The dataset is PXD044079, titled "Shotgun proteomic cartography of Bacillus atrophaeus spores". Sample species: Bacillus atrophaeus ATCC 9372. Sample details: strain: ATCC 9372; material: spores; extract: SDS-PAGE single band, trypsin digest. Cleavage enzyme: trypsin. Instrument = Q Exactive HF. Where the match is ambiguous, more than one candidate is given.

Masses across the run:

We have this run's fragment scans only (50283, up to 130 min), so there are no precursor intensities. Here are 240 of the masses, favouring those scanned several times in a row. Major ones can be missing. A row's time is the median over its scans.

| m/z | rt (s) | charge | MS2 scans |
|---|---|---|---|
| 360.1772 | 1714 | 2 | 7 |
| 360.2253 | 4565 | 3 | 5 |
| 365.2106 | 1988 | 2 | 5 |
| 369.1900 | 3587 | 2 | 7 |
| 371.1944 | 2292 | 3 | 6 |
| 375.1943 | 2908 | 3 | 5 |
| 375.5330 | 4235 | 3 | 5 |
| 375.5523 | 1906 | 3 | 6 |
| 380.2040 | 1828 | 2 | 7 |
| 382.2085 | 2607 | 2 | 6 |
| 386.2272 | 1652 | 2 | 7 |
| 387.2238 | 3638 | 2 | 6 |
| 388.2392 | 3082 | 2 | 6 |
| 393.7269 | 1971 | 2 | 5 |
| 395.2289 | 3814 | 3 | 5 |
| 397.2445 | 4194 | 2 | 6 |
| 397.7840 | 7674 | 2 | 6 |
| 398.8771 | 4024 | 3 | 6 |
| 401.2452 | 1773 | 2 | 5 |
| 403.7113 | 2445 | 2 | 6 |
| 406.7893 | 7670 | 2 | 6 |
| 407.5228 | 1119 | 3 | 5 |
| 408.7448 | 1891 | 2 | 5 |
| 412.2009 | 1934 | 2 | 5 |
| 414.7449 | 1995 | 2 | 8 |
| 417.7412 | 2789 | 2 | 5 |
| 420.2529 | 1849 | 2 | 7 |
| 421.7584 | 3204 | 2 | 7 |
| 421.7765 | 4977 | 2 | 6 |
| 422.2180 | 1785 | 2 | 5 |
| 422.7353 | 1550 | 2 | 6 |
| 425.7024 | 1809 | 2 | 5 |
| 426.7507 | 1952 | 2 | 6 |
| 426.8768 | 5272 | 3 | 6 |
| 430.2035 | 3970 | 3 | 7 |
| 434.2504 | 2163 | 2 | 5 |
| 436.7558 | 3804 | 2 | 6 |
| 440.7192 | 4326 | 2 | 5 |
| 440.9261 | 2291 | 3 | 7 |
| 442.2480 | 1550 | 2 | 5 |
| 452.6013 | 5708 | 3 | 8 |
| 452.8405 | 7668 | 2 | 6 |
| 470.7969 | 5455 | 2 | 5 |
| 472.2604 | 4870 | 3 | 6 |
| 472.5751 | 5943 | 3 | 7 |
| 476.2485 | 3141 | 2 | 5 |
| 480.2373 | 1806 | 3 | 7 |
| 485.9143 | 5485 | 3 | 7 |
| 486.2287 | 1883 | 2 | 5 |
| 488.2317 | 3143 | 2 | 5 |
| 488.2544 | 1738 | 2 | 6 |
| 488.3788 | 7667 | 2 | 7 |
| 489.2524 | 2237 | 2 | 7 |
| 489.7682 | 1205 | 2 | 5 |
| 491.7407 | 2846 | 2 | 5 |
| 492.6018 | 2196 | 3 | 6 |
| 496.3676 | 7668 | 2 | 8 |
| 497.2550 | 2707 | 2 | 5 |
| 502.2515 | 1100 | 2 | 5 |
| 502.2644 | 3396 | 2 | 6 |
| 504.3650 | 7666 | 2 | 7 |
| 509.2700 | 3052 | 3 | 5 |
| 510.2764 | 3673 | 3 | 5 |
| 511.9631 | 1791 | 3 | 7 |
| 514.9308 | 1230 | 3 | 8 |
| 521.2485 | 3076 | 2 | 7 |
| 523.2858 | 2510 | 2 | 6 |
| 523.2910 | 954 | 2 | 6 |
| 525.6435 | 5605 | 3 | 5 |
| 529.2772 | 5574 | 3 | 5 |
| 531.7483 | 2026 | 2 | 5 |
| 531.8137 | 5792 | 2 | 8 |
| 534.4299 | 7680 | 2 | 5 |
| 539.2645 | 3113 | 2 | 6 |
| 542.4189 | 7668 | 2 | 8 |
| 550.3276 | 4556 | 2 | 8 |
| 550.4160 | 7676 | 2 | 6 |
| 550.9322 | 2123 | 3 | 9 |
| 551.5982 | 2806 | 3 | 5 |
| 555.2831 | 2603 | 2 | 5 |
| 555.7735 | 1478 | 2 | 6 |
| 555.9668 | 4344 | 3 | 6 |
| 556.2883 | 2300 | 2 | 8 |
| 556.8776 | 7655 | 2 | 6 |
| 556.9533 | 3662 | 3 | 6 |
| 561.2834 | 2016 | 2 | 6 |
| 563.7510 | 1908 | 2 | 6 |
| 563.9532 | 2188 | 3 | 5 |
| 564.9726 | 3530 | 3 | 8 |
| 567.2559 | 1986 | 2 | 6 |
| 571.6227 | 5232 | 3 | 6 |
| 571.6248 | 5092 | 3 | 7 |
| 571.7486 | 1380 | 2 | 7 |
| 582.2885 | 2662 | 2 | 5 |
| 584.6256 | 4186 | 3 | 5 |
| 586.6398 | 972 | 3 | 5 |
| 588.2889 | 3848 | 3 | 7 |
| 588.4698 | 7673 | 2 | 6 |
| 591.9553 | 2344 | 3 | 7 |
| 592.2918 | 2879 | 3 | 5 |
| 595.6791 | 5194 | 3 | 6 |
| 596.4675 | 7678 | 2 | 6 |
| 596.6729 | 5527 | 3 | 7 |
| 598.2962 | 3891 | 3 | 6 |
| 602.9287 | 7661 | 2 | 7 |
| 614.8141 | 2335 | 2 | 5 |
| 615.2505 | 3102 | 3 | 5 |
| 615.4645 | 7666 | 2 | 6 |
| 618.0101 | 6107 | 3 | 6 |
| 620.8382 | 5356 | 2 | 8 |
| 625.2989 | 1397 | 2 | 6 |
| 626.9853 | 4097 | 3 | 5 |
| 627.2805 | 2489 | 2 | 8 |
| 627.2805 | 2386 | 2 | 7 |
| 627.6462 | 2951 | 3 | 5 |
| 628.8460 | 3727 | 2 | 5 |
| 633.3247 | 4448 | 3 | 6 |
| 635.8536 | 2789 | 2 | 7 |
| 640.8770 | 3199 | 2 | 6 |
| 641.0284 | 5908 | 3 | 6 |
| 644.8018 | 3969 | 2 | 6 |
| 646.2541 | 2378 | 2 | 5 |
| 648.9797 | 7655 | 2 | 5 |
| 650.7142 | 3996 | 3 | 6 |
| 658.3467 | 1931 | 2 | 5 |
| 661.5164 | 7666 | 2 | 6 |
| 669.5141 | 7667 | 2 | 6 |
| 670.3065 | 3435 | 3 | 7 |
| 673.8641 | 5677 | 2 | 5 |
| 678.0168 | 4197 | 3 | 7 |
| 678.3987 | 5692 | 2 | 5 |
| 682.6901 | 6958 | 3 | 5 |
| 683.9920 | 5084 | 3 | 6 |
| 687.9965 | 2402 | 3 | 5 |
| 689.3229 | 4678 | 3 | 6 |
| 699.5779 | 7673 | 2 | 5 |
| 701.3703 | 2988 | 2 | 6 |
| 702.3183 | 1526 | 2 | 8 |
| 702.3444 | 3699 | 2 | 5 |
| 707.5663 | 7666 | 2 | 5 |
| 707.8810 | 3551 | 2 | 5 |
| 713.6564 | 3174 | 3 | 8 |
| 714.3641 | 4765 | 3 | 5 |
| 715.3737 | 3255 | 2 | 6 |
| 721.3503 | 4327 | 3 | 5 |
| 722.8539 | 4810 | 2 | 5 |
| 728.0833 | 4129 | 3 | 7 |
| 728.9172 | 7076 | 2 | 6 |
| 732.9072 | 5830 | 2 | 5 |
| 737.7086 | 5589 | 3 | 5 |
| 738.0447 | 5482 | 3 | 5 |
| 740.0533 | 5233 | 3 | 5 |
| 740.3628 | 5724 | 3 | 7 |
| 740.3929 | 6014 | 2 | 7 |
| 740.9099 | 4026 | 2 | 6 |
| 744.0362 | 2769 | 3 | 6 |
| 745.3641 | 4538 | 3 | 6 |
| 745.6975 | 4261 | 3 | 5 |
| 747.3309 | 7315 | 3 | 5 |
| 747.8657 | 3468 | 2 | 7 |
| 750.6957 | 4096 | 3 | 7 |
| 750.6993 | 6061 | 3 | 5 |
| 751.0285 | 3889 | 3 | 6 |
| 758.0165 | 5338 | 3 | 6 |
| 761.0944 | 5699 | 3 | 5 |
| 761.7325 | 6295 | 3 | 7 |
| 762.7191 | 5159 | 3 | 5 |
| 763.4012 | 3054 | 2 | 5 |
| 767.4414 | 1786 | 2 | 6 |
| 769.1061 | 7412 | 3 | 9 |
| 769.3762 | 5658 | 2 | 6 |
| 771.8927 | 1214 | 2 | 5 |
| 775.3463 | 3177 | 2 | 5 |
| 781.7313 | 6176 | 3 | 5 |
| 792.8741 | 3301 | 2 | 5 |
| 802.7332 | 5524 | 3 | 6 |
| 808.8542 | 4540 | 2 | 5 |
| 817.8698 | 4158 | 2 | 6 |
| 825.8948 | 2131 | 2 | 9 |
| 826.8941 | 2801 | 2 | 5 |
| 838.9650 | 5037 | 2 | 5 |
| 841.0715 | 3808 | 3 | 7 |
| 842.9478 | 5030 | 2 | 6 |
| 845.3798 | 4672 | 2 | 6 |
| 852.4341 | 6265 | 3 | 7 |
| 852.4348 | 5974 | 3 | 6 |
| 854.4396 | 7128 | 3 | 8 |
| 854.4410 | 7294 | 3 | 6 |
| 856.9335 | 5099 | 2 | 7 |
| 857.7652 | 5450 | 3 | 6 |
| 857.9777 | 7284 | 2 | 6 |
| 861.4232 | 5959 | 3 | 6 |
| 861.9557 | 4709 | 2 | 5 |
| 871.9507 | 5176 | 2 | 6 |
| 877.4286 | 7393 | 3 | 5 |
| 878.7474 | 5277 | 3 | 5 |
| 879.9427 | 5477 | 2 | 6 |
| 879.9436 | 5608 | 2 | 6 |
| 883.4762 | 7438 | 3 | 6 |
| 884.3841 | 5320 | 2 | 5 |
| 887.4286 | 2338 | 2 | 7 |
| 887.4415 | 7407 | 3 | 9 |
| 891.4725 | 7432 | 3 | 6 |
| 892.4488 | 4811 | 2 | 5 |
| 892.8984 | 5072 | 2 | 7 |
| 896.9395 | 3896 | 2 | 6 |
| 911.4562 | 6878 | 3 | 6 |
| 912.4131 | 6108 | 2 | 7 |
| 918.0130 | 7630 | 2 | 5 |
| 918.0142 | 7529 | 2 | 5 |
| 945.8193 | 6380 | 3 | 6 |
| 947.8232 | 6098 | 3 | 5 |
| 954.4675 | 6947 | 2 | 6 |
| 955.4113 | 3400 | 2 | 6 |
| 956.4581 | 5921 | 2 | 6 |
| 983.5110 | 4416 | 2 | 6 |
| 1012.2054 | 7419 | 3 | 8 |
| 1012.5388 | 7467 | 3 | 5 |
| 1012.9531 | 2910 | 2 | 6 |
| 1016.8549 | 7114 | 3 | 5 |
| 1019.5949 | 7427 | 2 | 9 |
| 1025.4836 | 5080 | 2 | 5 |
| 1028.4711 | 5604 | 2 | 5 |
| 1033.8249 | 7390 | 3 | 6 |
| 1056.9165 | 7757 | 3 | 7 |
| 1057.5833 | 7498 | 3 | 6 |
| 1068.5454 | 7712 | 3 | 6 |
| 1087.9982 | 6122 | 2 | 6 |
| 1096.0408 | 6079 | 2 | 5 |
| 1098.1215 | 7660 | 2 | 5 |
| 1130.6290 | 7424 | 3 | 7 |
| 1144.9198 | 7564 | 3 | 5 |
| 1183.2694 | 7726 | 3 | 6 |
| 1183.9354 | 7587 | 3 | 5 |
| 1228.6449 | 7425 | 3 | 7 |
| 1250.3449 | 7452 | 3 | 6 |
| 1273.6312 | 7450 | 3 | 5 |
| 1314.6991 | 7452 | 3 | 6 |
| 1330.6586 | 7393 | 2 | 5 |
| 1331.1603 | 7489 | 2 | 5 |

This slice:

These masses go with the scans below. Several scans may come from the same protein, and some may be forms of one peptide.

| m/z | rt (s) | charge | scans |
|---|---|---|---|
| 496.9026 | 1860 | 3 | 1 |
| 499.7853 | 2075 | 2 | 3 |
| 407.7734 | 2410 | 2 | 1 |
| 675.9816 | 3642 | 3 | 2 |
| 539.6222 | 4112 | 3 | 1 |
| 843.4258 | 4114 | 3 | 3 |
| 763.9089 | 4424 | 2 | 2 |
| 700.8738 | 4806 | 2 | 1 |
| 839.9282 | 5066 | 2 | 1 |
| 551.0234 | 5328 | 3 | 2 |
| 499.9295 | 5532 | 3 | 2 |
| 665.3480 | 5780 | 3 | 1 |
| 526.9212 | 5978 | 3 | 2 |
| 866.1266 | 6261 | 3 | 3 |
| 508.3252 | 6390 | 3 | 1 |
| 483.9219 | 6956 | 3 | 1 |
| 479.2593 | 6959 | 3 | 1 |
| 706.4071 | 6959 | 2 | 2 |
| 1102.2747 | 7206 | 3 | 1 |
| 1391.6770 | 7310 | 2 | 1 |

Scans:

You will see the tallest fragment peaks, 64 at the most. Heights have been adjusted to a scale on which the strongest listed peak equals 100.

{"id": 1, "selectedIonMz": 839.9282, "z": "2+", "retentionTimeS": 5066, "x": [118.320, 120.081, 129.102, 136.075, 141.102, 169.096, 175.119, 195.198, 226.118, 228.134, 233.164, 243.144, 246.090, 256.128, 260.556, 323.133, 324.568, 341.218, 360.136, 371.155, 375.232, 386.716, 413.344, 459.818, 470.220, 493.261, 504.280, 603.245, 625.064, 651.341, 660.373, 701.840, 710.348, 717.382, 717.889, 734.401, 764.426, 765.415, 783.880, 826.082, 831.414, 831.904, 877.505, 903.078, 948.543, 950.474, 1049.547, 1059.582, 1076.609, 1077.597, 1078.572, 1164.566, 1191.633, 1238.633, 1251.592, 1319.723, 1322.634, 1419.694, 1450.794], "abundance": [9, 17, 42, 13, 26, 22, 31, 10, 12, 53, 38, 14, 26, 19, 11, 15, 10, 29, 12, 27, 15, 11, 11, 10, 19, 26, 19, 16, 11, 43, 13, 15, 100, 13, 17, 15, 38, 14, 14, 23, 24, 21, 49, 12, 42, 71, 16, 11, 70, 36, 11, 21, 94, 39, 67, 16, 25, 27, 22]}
Assignment: MNNKDQALIFELSR
Match confidence: very likely
Interpreted peaks: immonium F 120.081 | y1 175.119 | b2 246.090 | b3 360.136 | y3 375.232 | b4-18 470.220 | y4 504.280 | b5 603.245 | y5 651.341 | y11^2 660.373 | y12^2 717.382 | y12^2 iso1 717.889 | y6 764.426 | y13-18^2 765.415 | prec-17^2 831.414 | y7 877.505 | y8 948.543 | y9-17 1059.582 | y9 1076.609 | y10 1191.633 | y11 1319.723

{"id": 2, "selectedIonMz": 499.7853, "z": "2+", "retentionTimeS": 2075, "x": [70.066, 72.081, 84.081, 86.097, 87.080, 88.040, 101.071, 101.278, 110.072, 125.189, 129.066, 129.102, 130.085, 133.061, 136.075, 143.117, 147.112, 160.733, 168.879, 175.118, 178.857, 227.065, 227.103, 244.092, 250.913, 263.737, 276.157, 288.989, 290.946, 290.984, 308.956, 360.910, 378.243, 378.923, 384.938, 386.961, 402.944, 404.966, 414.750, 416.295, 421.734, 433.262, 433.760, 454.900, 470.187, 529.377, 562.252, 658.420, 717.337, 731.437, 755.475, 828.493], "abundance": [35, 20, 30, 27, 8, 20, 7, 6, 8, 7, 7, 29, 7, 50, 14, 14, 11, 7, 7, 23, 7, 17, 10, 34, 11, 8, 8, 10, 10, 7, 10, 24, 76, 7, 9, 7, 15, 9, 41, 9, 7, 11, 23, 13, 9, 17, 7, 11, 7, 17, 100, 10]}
Assignment: DQPELIKR
Match confidence: near certain
Interpreted peaks: immonium P 70.066 | immonium K-17 84.081 | immonium L/I 86.097 | a1 88.040 | immonium Q 101.071 | y1 175.118 | b2-17 227.065 | int(PE) 227.103 | b2 244.092 | y6^2 378.243 | y3 416.295 | y7-18^2 433.262 | y7-17^2 433.760 | b4 470.187 | y4 529.377 | y5 658.420 | y6 755.475

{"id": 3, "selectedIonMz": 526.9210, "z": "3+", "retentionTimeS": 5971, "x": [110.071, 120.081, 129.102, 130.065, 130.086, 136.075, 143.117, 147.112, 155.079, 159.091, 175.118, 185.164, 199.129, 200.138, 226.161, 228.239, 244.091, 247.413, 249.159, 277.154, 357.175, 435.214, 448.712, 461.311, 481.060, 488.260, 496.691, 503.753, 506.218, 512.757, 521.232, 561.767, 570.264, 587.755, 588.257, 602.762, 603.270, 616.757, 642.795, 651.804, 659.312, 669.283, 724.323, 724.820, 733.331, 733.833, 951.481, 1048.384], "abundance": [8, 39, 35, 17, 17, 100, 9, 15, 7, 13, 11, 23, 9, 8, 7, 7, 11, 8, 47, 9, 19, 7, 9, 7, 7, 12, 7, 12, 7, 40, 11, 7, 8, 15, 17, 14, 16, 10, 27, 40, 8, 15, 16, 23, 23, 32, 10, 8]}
Assignment: LYYDGANLNAVLSK plus a calcium ion in place of two protons (+37.947 Da), site not determined
Match confidence: toss-up
Interpreted peaks: y1-18 129.102 | y1-17 130.086 | immonium Y 136.075 | y1 147.112 | a2 249.159 | b2 277.154 | y11-17^2 561.767 | y11^2 570.264 | y12-18^2 642.795 | y12^2 651.804 | y13-18^2 724.323 | y13-17^2 724.820 | y13^2 733.331 | y13^2 iso1 733.833

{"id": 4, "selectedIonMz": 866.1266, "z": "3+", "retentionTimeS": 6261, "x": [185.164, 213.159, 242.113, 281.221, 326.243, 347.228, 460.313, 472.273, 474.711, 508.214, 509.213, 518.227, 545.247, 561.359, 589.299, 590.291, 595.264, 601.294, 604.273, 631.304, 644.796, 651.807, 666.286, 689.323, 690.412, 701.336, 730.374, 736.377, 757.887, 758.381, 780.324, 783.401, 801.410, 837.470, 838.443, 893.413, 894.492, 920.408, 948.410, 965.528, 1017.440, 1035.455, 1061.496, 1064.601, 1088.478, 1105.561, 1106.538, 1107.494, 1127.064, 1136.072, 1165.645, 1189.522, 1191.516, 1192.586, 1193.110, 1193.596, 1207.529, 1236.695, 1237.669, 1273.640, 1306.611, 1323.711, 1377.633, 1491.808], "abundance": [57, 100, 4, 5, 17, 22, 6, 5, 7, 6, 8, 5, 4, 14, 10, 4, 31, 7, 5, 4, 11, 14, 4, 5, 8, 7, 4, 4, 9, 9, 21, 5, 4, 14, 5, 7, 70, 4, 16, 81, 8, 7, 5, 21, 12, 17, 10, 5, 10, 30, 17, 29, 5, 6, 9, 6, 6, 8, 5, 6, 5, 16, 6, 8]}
Assignment: VIIPDSAHGTNPASATVAGFETITVK
Match confidence: near certain
Interpreted peaks: a2 185.164 | b2 213.159 | b3 326.243 | y3 347.228 | y4 460.313 | int(PDSAH) 508.214 | y5 561.359 | b16-18^2 757.887 | b16-17^2 758.381 | y7 837.470 | y8 894.492 | y9 965.528 | y10 1064.601 | b11 1105.561 | y23-18^2 1127.064 | y23^2 1136.072 | y11 1165.645 | b13 1273.640 | y13 1323.711 | y15 1491.808

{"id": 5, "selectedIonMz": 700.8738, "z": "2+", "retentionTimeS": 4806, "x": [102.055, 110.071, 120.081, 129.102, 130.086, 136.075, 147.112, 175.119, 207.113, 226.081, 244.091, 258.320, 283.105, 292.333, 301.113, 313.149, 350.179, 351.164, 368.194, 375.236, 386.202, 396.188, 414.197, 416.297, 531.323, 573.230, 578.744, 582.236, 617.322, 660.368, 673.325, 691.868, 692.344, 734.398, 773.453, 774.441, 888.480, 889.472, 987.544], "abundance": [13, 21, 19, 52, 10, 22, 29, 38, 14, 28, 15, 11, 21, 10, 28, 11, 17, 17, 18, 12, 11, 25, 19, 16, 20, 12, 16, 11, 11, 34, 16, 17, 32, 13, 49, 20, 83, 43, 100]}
Assignment: ENGLVDLEDLKR
Match confidence: near certain
Interpreted peaks: a1 102.055 | y1 175.119 | b2-18 226.081 | b2 244.091 | b3-18 283.105 | b3 301.113 | a4 386.202 | b4-18 396.188 | b4 414.197 | y3 416.297 | y4 531.323 | y5 660.368 | prec-18^2 691.868 | y6 773.453 | y7 888.480 | y8 987.544

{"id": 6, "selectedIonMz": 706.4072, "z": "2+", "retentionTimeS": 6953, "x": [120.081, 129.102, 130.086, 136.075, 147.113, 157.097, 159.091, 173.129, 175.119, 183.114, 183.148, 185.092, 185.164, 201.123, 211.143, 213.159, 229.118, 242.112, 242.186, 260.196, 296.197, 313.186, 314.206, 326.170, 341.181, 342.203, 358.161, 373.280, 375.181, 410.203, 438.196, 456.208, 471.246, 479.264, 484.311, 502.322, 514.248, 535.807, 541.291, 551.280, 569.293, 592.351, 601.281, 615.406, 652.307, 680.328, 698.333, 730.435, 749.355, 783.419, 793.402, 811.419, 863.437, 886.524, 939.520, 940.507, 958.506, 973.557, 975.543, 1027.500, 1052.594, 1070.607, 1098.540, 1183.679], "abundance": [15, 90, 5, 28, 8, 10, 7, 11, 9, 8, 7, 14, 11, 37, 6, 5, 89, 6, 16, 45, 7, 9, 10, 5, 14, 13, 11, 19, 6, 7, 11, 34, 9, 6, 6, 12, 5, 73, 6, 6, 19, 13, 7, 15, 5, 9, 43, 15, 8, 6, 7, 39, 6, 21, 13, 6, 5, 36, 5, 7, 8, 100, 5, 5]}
Assignment: LDLPSGVDIEIKL
Match confidence: near certain
Interpreted peaks: int(GV-28) 129.102 | int(GV) 157.097 | int(LP-28) 183.148 | int(PS) 185.092 | a2 201.123 | int(LP) 211.143 | b2 229.118 | int(PSG) 242.112 | y2-18 242.186 | y2 260.196 | a3 314.206 | int(DLP) 326.170 | int(PSGV) 341.181 | b3 342.203 | int(DIE) 358.161 | y3 373.280 | int(PSGVD) 456.208 | int(DIEI) 471.246 | y4-18 484.311 | y4 502.322 | y10^2 535.807 | int(PSGVDI) 569.293 | y11^2 592.351 | y5 615.406 | y6 730.435 | y8 886.524 | y9 973.557 | y10-18 1052.594 | y10 1070.607

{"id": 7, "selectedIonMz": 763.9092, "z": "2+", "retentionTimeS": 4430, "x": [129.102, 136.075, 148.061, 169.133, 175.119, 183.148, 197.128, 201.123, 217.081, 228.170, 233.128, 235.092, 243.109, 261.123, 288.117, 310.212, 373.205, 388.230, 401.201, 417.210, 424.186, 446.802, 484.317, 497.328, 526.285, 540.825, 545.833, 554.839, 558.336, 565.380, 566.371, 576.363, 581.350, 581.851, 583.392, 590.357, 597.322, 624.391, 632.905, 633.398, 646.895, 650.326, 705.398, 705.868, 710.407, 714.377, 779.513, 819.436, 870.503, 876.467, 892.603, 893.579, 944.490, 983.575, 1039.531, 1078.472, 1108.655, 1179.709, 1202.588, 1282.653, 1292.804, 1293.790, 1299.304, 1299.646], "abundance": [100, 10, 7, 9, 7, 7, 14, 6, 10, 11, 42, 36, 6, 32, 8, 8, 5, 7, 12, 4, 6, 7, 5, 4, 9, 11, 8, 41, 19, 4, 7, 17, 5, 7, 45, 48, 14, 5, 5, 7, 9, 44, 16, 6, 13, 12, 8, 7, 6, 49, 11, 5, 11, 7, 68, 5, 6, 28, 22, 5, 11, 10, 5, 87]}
Assignment: VKPYYGNFGINVR
Match confidence: near certain
Interpreted peaks: immonium Y 136.075 | y1 175.119 | b2 228.170 | y3 388.230 | int(PYY) 424.186 | y5 558.336 | y11^2 650.326 | y6 705.398 | y12^2 714.377 | y8 876.467 | y9 1039.531 | y10 1202.588 | y11 1299.646
Probably mixed in: KKQVVPVLTDAISE (2+, m/z 763.94): y1 148.061 | y2 235.092 | b5 583.392 | b7 779.513 | y9 944.490 | b11 1179.709

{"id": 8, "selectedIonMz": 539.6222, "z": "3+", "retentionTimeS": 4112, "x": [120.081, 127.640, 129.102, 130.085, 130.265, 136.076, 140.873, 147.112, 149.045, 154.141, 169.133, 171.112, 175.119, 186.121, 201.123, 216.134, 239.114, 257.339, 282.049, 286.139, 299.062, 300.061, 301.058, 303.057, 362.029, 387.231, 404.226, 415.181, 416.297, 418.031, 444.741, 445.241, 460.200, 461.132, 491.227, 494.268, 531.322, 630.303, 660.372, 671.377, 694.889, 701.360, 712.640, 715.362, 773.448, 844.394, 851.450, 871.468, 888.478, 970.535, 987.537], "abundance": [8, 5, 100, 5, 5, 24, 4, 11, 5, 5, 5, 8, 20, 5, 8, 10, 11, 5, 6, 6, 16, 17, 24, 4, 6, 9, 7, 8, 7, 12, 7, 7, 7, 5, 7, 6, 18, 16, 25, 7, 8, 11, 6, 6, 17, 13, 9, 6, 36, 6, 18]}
Relative to scan 5, this peptide measures about 216.11 Da heavier. Recurring here: scan 5's y1, y3, y4, y5, y6, y7 and y8. Moved by the same mass: scan 5's b2 to 460.200 (b4 here), b4 to 630.303 (b6 here).
Assignment: SKEN(deam)GLVDLEDLKR
Match confidence: very likely
Interpreted peaks: y1 175.119 | b2 216.134 | int(N(deam)GL) 286.139 | y6^2 387.231 | int(EN(deam)GL) 415.181 | y3 416.297 | y7^2 444.741 | y7^2 iso1 445.241 | b4 460.200 | y8^2 494.268 | y4 531.322 | b6 630.303 | y5 660.372 | y12^2 701.360 | y6 773.448 | b8 844.394 | y7-17 871.468 | y7 888.478 | y8-17 970.535 | y8 987.537

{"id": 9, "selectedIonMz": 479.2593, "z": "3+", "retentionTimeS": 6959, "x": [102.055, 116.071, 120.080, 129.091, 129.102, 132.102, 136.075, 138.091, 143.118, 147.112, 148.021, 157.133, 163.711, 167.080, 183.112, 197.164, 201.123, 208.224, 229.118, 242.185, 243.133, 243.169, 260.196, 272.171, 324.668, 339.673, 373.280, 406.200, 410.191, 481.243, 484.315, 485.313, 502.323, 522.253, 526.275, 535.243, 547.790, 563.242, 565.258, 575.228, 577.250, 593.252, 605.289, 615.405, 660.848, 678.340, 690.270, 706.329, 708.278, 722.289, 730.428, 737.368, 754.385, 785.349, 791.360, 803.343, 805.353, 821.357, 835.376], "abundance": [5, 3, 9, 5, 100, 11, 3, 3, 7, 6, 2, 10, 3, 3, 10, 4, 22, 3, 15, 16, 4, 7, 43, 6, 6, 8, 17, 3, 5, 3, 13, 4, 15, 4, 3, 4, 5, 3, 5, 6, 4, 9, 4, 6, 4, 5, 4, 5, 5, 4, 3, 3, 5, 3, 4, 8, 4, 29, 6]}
Relative to scan 6, this peptide measures about 23.96 Da heavier. Recurring here: that scan's b2, y2, y3, y4 and y5. Shifted by that mass, divided by the ion's charge: scan 6's y6 to 754.385, y10^2 to 547.790.
Assignment: LDLPSGVDIEIKL with an aluminium ion in place of three protons (+23.958 Da); the site is not settled
Match confidence: very likely
Interpreted peaks: immonium E 102.055 | y1 132.102 | a2 201.123 | b2 229.118 | y2-18 242.185 | y2-17 243.169 | y2 260.196 | y3 373.280 | y4-18 484.315 | y4 502.323 | y10^2 547.790 | int(PSGVD(al)I) 593.252 | y5 615.405 | y6-17 737.368 | y6 754.385 | b8-18 803.343 | b8 821.357

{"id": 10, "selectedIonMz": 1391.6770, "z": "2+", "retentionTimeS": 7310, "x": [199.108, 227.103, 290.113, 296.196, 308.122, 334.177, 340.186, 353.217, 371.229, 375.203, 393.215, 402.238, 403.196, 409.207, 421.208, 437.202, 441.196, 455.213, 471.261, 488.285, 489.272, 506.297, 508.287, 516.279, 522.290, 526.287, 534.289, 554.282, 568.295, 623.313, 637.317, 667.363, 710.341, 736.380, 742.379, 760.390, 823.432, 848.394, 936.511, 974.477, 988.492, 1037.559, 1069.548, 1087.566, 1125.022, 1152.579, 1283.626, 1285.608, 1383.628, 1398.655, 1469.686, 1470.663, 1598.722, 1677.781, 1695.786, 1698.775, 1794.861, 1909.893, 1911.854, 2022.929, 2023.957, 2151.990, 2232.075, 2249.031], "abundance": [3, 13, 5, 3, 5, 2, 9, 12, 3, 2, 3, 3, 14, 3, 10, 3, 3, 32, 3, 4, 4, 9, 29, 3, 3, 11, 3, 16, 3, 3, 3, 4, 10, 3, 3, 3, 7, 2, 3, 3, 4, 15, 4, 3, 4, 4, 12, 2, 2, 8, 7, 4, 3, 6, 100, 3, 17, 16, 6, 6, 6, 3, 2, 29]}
Assignment: IGYSLPELDVPEADMDTLLSDGYIR
Match confidence: near certain
Interpreted peaks: int(PE-28) 199.108 | int(PE) 227.103 | int(GYS-18) 290.113 | int(GYS) 308.122 | b3 334.177 | int(LPE) 340.186 | a4 393.215 | b4-18 403.196 | b4 421.208 | int(DVPE) 441.196 | int(PELD) 455.213 | a5 506.297 | y4 508.287 | b5-18 516.279 | b5 534.289 | int(PELDV) 554.282 | y5 623.313 | y6 710.341 | b7-18 742.379 | b7 760.390 | y7 823.432 | y15^2 848.394 | y8 936.511 | b9 988.492 | y9 1037.559 | b10-18 1069.548 | b10 1087.566 | y20^2 1125.022 | y10 1152.579 | y11 1283.626 | y12 1398.655 | y13 1469.686 | y14 1598.722 | y15-18 1677.781 | y15 1695.786 | y16 1794.861 | y17 1909.893 | y18 2022.929 | y19 2151.990 | y20-17 2232.075 | y20 2249.031

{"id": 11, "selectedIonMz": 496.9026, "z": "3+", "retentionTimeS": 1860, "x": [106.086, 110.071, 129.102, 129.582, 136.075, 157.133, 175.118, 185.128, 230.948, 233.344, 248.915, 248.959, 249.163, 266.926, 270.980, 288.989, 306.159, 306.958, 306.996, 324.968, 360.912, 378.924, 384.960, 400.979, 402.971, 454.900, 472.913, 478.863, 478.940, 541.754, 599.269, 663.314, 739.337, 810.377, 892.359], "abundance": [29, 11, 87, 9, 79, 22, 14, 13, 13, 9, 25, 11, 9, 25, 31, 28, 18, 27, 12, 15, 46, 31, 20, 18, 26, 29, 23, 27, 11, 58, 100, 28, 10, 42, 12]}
Assignment: YKDSREQFEMR
Match confidence: near certain
Interpreted peaks: immonium Y 136.075 | y1 175.118 | y2 306.159 | y8^2 541.754 | y9^2 599.269 | y10^2 663.314

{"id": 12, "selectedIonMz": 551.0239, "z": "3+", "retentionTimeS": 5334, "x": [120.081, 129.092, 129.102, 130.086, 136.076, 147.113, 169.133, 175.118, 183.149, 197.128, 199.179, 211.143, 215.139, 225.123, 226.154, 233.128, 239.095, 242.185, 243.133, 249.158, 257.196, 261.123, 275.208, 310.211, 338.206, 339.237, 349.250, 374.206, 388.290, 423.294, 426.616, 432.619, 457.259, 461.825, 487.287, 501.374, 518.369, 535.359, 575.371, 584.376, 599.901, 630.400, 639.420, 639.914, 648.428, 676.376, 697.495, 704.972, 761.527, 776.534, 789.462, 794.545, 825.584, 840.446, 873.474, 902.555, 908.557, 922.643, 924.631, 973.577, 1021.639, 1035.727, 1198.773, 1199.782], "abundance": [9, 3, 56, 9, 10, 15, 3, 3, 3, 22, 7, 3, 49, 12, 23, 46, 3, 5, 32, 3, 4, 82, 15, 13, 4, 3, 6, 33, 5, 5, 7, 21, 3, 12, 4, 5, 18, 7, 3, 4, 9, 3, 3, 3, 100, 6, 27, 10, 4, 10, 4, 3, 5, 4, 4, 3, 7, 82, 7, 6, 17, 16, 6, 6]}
Assignment: ELIPYLPKPVLIKK
Match confidence: near certain
Interpreted peaks: y1-18 129.102 | y1-17 130.086 | immonium Y 136.076 | y1 147.113 | int(PV-28) 169.133 | int(IP-28) 183.149 | int(PV) 197.128 | int(IP) 211.143 | a2 215.139 | b2-18 225.123 | int(PK) 226.154 | int(PY-28) 233.128 | int(IK) 242.185 | b2 243.133 | y2-18 257.196 | int(PY) 261.123 | y2 275.208 | int(PVL) 310.211 | b3-18 338.206 | int(LPK) 339.237 | y6^2 349.250 | int(IPY) 374.206 | y3 388.290 | int(PVLI) 423.294 | y11^3 432.619 | y8^2 461.825 | y4 501.374 | y9^2 518.369 | int(PKPVL) 535.359 | y10^2 599.901 | y11-17^2 639.914 | y11^2 648.428 | y6 697.495 | y12^2 704.972 | y7 825.584 | y8 922.643 | y9 1035.727 | y10 1198.773 | y10 iso1 1199.782

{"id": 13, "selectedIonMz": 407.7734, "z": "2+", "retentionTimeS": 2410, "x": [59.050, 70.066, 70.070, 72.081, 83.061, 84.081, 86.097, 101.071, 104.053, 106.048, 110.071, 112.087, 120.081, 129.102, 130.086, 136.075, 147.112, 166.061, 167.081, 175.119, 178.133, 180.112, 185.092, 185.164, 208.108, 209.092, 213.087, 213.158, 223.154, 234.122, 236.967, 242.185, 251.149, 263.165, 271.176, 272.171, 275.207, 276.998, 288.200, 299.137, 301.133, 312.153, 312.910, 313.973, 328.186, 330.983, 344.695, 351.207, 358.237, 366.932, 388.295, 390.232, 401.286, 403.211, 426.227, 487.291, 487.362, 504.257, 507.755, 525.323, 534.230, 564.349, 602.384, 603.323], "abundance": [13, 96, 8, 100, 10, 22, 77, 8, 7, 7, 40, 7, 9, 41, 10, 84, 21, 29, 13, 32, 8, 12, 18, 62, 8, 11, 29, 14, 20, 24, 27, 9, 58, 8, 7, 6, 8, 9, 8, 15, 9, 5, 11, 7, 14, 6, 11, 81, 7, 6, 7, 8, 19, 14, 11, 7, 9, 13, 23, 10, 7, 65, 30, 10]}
Assignment: VLDVLKK
Match confidence: near certain
Interpreted peaks: immonium V 72.081 | immonium K-17 84.081 | immonium L/I 86.097 | y1-18 129.102 | y1-17 130.086 | y1 147.112 | a2 185.164 | b2 213.158 | y2 275.207 | b3 328.186 | y6^2 358.237 | y3 388.295 | y4 487.362 | y5 602.384

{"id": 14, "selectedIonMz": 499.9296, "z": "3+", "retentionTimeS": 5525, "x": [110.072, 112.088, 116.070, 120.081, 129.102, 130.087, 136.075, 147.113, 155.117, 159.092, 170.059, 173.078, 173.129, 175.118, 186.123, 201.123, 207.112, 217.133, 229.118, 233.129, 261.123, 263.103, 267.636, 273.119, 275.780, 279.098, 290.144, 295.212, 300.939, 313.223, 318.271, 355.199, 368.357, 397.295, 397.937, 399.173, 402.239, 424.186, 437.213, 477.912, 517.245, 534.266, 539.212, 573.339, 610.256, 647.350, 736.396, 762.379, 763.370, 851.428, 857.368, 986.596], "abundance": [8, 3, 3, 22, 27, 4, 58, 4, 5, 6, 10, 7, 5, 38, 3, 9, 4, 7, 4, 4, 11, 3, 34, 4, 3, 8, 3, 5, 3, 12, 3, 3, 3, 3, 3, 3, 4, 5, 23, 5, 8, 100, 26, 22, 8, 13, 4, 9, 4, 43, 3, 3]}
Assignment: KLAPYYDLPFDR
Match confidence: near certain
Interpreted peaks: immonium R-17 112.088 | immonium F 120.081 | immonium Y 136.075 | y1 175.118 | int(DL-28) 201.123 | int(DL) 229.118 | int(PY-28) 233.129 | int(PY) 261.123 | int(FD) 263.103 | y4^2 267.636 | y2-17 273.119 | int(YD) 279.098 | y2 290.144 | b3-18 295.212 | b3 313.223 | int(PYY) 424.186 | y3 437.213 | y4 534.266 | int(PYYD) 539.212 | b5 573.339 | y5 647.350 | b6 736.396 | y6 762.379 | b7 851.428

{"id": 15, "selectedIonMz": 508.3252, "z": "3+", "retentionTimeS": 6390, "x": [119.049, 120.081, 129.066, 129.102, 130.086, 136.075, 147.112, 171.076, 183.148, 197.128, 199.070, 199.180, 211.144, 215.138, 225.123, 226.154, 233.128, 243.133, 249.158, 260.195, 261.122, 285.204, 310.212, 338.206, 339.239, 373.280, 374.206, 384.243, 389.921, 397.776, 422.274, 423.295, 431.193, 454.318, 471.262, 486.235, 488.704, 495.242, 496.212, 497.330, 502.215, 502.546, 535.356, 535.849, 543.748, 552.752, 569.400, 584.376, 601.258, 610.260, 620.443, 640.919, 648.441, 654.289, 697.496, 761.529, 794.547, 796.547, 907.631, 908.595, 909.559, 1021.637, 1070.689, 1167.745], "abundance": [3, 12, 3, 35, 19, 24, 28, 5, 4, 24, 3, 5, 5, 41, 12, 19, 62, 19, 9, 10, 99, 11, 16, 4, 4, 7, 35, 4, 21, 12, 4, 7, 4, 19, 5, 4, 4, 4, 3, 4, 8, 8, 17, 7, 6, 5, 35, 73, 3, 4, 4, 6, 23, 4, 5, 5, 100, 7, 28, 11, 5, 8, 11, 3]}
Against scan 12, the neutral mass is about 128.10 Da lighter. The peaks in common include that scan's b2 and y1. Shifted by that mass, divided by the ion's charge: scan 12's y3 to 260.195 (y2 here), y4 to 373.280 (y3 here), y6 to 569.400 (y5 here), y6^2 to 285.204 (y5^2 here), y7 to 697.496 (y6 here).
Assignment: ELIPYLPKPVLIK
Match confidence: near certain
Interpreted peaks: y1-18 129.102 | y1-17 130.086 | immonium Y 136.075 | y1 147.112 | int(IP-28) 183.148 | int(PV) 197.128 | int(IP) 211.144 | a2 215.138 | b2-18 225.123 | int(PK) 226.154 | int(PY-28) 233.128 | b2 243.133 | y2 260.195 | int(PY) 261.122 | y5^2 285.204 | int(PVL) 310.212 | b3-18 338.206 | int(LPK) 339.239 | y3 373.280 | int(IPY) 374.206 | y10^3 389.921 | y7^2 397.776 | int(PKPV) 422.274 | int(PVLI) 423.295 | y8^2 454.318 | int(PYLP) 471.262 | int(PKPVL) 535.356 | y9^2 535.849 | y5 569.400 | y10^2 584.376 | y11^2 640.919 | int(PKPVLI) 648.441 | y6 697.496 | y7 794.547 | y8 907.631 | y9 1070.689 | y10 1167.745

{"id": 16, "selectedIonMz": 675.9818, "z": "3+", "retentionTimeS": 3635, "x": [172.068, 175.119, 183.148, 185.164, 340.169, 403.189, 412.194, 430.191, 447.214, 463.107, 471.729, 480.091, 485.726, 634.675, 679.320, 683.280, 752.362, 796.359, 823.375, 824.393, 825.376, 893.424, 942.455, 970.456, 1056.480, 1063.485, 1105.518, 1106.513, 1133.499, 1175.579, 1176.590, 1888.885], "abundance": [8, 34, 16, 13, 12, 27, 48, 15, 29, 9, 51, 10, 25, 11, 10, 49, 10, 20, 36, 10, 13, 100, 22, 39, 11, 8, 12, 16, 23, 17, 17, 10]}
Assignment: RNHGVDSGFYPLGSC(cam)TMK
Match confidence: very likely
Interpreted peaks: b6^2 340.169 | b8-18^2 403.189 | b8^2 412.194 | y8^2 447.214 | b9^2 485.726 | b6 679.320 | y6 683.280 | y7 796.359 | b8 823.375 | y8 893.424 | a9 942.455 | b9 970.456 | y9 1056.480 | a10 1105.518 | b10 1133.499

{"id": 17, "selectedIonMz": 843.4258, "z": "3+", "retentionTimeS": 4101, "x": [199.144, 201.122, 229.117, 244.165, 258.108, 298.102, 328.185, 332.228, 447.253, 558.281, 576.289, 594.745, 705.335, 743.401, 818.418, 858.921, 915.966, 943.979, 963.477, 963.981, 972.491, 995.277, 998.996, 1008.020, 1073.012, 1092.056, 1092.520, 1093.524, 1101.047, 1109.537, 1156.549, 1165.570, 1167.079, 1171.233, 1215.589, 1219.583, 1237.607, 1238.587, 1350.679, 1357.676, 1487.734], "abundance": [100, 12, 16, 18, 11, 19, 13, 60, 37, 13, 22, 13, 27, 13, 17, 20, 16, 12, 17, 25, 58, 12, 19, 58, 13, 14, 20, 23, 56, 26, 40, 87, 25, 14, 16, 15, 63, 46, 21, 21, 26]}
Assignment: unidentified

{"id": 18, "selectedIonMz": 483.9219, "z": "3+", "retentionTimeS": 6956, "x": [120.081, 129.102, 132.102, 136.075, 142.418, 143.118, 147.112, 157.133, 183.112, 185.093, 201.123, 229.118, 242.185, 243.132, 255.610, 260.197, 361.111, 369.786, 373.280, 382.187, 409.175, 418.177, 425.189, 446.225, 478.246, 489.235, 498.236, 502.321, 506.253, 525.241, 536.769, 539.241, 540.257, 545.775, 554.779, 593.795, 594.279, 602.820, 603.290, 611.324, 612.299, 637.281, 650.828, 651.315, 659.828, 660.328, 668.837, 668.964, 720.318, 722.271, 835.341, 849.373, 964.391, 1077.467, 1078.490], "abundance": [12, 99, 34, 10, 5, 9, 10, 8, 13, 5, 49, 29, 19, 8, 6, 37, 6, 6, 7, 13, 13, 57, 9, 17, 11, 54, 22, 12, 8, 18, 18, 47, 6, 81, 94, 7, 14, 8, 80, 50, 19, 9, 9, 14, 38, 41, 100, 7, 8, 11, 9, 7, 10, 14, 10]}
Against scan 6, the neutral mass is about 37.94 Da heavier. The peaks in common include scan 6's b2, y2, y3 and y4. Moved by the same mass, divided by the ion's charge: that scan's y10^2 to 554.779, y11^2 to 611.324.
Assignment: LDLPSGVDIEIKL + a calcium ion in place of two protons (+37.947 Da) (site open)
Match confidence: very likely
Interpreted peaks: y1 132.102 | int(PS) 185.093 | a2 201.123 | b2 229.118 | y2-18 242.185 | int(IE) 243.132 | y2 260.197 | y3 373.280 | y12^3 446.225 | prec-17^3 478.246 | y4 502.321 | y9^2 506.253 | y10-18^2 545.775 | y10^2 554.779 | y11-17^2 602.820 | y11^2 611.324 | b12-18^2 650.828 | b12-17^2 651.315 | b12^2 659.828 | y12-17^2 660.328 | y12^2 668.837 | b8 835.341 | b10 1077.467

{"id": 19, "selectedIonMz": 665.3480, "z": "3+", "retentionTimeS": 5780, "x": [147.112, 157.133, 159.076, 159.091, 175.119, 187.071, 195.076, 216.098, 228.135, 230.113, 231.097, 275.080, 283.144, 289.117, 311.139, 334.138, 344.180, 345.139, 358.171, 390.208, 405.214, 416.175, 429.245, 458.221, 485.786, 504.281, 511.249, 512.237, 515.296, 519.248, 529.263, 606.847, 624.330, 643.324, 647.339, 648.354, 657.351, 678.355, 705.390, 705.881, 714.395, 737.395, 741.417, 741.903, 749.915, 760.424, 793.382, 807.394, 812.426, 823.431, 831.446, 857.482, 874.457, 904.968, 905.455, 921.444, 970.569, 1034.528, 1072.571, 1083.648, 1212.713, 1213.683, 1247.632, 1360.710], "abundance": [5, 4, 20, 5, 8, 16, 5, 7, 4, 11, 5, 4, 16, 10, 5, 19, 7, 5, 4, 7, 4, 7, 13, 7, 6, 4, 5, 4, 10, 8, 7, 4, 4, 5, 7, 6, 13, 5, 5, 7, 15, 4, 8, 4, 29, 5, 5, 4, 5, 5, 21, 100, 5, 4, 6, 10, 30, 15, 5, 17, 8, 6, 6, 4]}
Assignment: TQQYLLNVLNEYPKDR
Match confidence: very likely
Interpreted peaks: y1 175.119 | b2 230.113 | b3 358.171 | y4 515.296 | y10^2 624.330 | y5 678.355 | y12^2 737.395 | y6 807.394 | y14-17^2 874.457 | y7 921.444 | y8 1034.528 | y10 1247.632 | y11 1360.710

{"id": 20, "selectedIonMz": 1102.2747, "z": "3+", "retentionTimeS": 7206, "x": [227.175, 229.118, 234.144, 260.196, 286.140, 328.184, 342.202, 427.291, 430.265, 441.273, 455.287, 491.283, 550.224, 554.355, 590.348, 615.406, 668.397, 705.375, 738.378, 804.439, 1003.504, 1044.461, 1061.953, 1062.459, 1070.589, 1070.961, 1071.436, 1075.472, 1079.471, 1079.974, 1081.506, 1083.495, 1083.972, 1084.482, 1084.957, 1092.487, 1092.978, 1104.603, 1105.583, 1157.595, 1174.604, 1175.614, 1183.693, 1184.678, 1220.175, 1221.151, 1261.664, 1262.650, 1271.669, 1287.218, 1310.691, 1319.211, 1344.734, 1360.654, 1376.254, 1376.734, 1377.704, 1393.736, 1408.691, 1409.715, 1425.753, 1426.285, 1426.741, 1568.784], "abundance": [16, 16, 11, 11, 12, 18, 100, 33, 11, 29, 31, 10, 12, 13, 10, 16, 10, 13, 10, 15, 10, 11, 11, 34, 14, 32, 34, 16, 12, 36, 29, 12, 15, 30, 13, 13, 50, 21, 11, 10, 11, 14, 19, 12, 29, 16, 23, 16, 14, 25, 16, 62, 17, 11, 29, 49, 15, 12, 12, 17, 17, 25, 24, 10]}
Assignment: LIDIVNPTPQTVDALM(ox)RLDLPSGVDIEIKL
Match confidence: very likely
Interpreted peaks: b2 227.175 | y2 260.196 | int(VDA) 286.140 | int(DIV) 328.184 | b3 342.202 | a4 427.291 | int(IDIV) 441.273 | b4 455.287 | b5 554.355 | y5 615.406 | b6 668.397 | b11-17 1175.614 | y11 1183.693 | y22^2 1220.175 | y23-18^2 1261.664 | y24-64^2 1287.218 | y24-17^2 1310.691 | y24^2 1319.211 | b26-17^2 1393.736 | y26^2 1425.753

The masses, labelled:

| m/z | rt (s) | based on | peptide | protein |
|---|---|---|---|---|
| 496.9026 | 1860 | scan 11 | YKDSREQFEMR | rpsJ |
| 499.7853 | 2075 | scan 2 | DQPELIKR | Exported N-acetylmuramic acid deacetylase (A0ABN3Z9E0) |
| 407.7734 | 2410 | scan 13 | VLDVLKK | Exported N-acetylmuramic acid deacetylase (A0ABN3Z9E0) |
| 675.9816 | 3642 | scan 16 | RNHGVDSGFYPLGSC(cam)TMK | gcvPB |
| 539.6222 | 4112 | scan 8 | SKEN(deam)GLVDLEDLKR | gcvPB |
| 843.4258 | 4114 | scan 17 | unknown | - |
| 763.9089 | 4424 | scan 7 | VKPYYGNFGINVR | gcvPB |
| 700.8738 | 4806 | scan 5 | ENGLVDLEDLKR | gcvPB |
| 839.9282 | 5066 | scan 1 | MNNKDQALIFELSR | gcvPB |
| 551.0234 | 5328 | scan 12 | ELIPYLPKPVLIKK | gcvPB |
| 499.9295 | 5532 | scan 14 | KLAPYYDLPFDR | gcvPB |
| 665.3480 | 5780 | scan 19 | TQQYLLNVLNEYPKDR | N-acetyldiaminopimelate deacetylase (A0ABM5LVN0) |
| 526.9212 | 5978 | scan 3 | LYYDGANLNAVLSK, carrying a calcium ion in place of two protons (+37.947 Da) at an undetermined site (only a guess) | gcvPB, if the peptide is right |
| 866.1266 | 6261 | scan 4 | VIIPDSAHGTNPASATVAGFETITVK | gcvPB |
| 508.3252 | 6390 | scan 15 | ELIPYLPKPVLIK | gcvPB |
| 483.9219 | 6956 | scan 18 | LDLPSGVDIEIKL + a calcium ion in place of two protons (+37.947 Da) (site open) | rpsJ |
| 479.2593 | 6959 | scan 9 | LDLPSGVDIEIKL, carrying an aluminium ion in place of three protons (+23.958 Da) at an undetermined site | rpsJ |
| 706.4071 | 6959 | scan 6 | LDLPSGVDIEIKL | rpsJ |
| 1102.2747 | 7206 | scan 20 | LIDIVNPTPQTVDALM(ox)RLDLPSGVDIEIKL | rpsJ |
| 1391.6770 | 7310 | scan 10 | IGYSLPELDVPEADMDTLLSDGYIR | gcvPB |

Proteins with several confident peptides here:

- Scans 1, 4, 5, 7, 8, 10, 12, 14, 15 and 16: 10 peptides of Probable glycine dehydrogenase (decarboxylating) subunit 2 (gcvPB, A0ABM5LYY3). These scans cover residues 1-14, 18-42, 66-83, 166-205, 294-307, 324-336 and 366-377 of its 491 residues. Scan 3 may belong here too.
- Scans 2 and 13: 2 peptides of Exported N-acetylmuramic acid deacetylase (BATR1942_01595, A0ABN3Z9E0). These scans cover residues 84-90 and 106-113 of its 263 residues.
- Scans 6, 9, 11, 18 and 20: 3 peptides of Small ribosomal subunit protein uS10 (rpsJ, A0ABM5M3P4). These scans cover residues 58-68 and 73-102 of its 102 residues.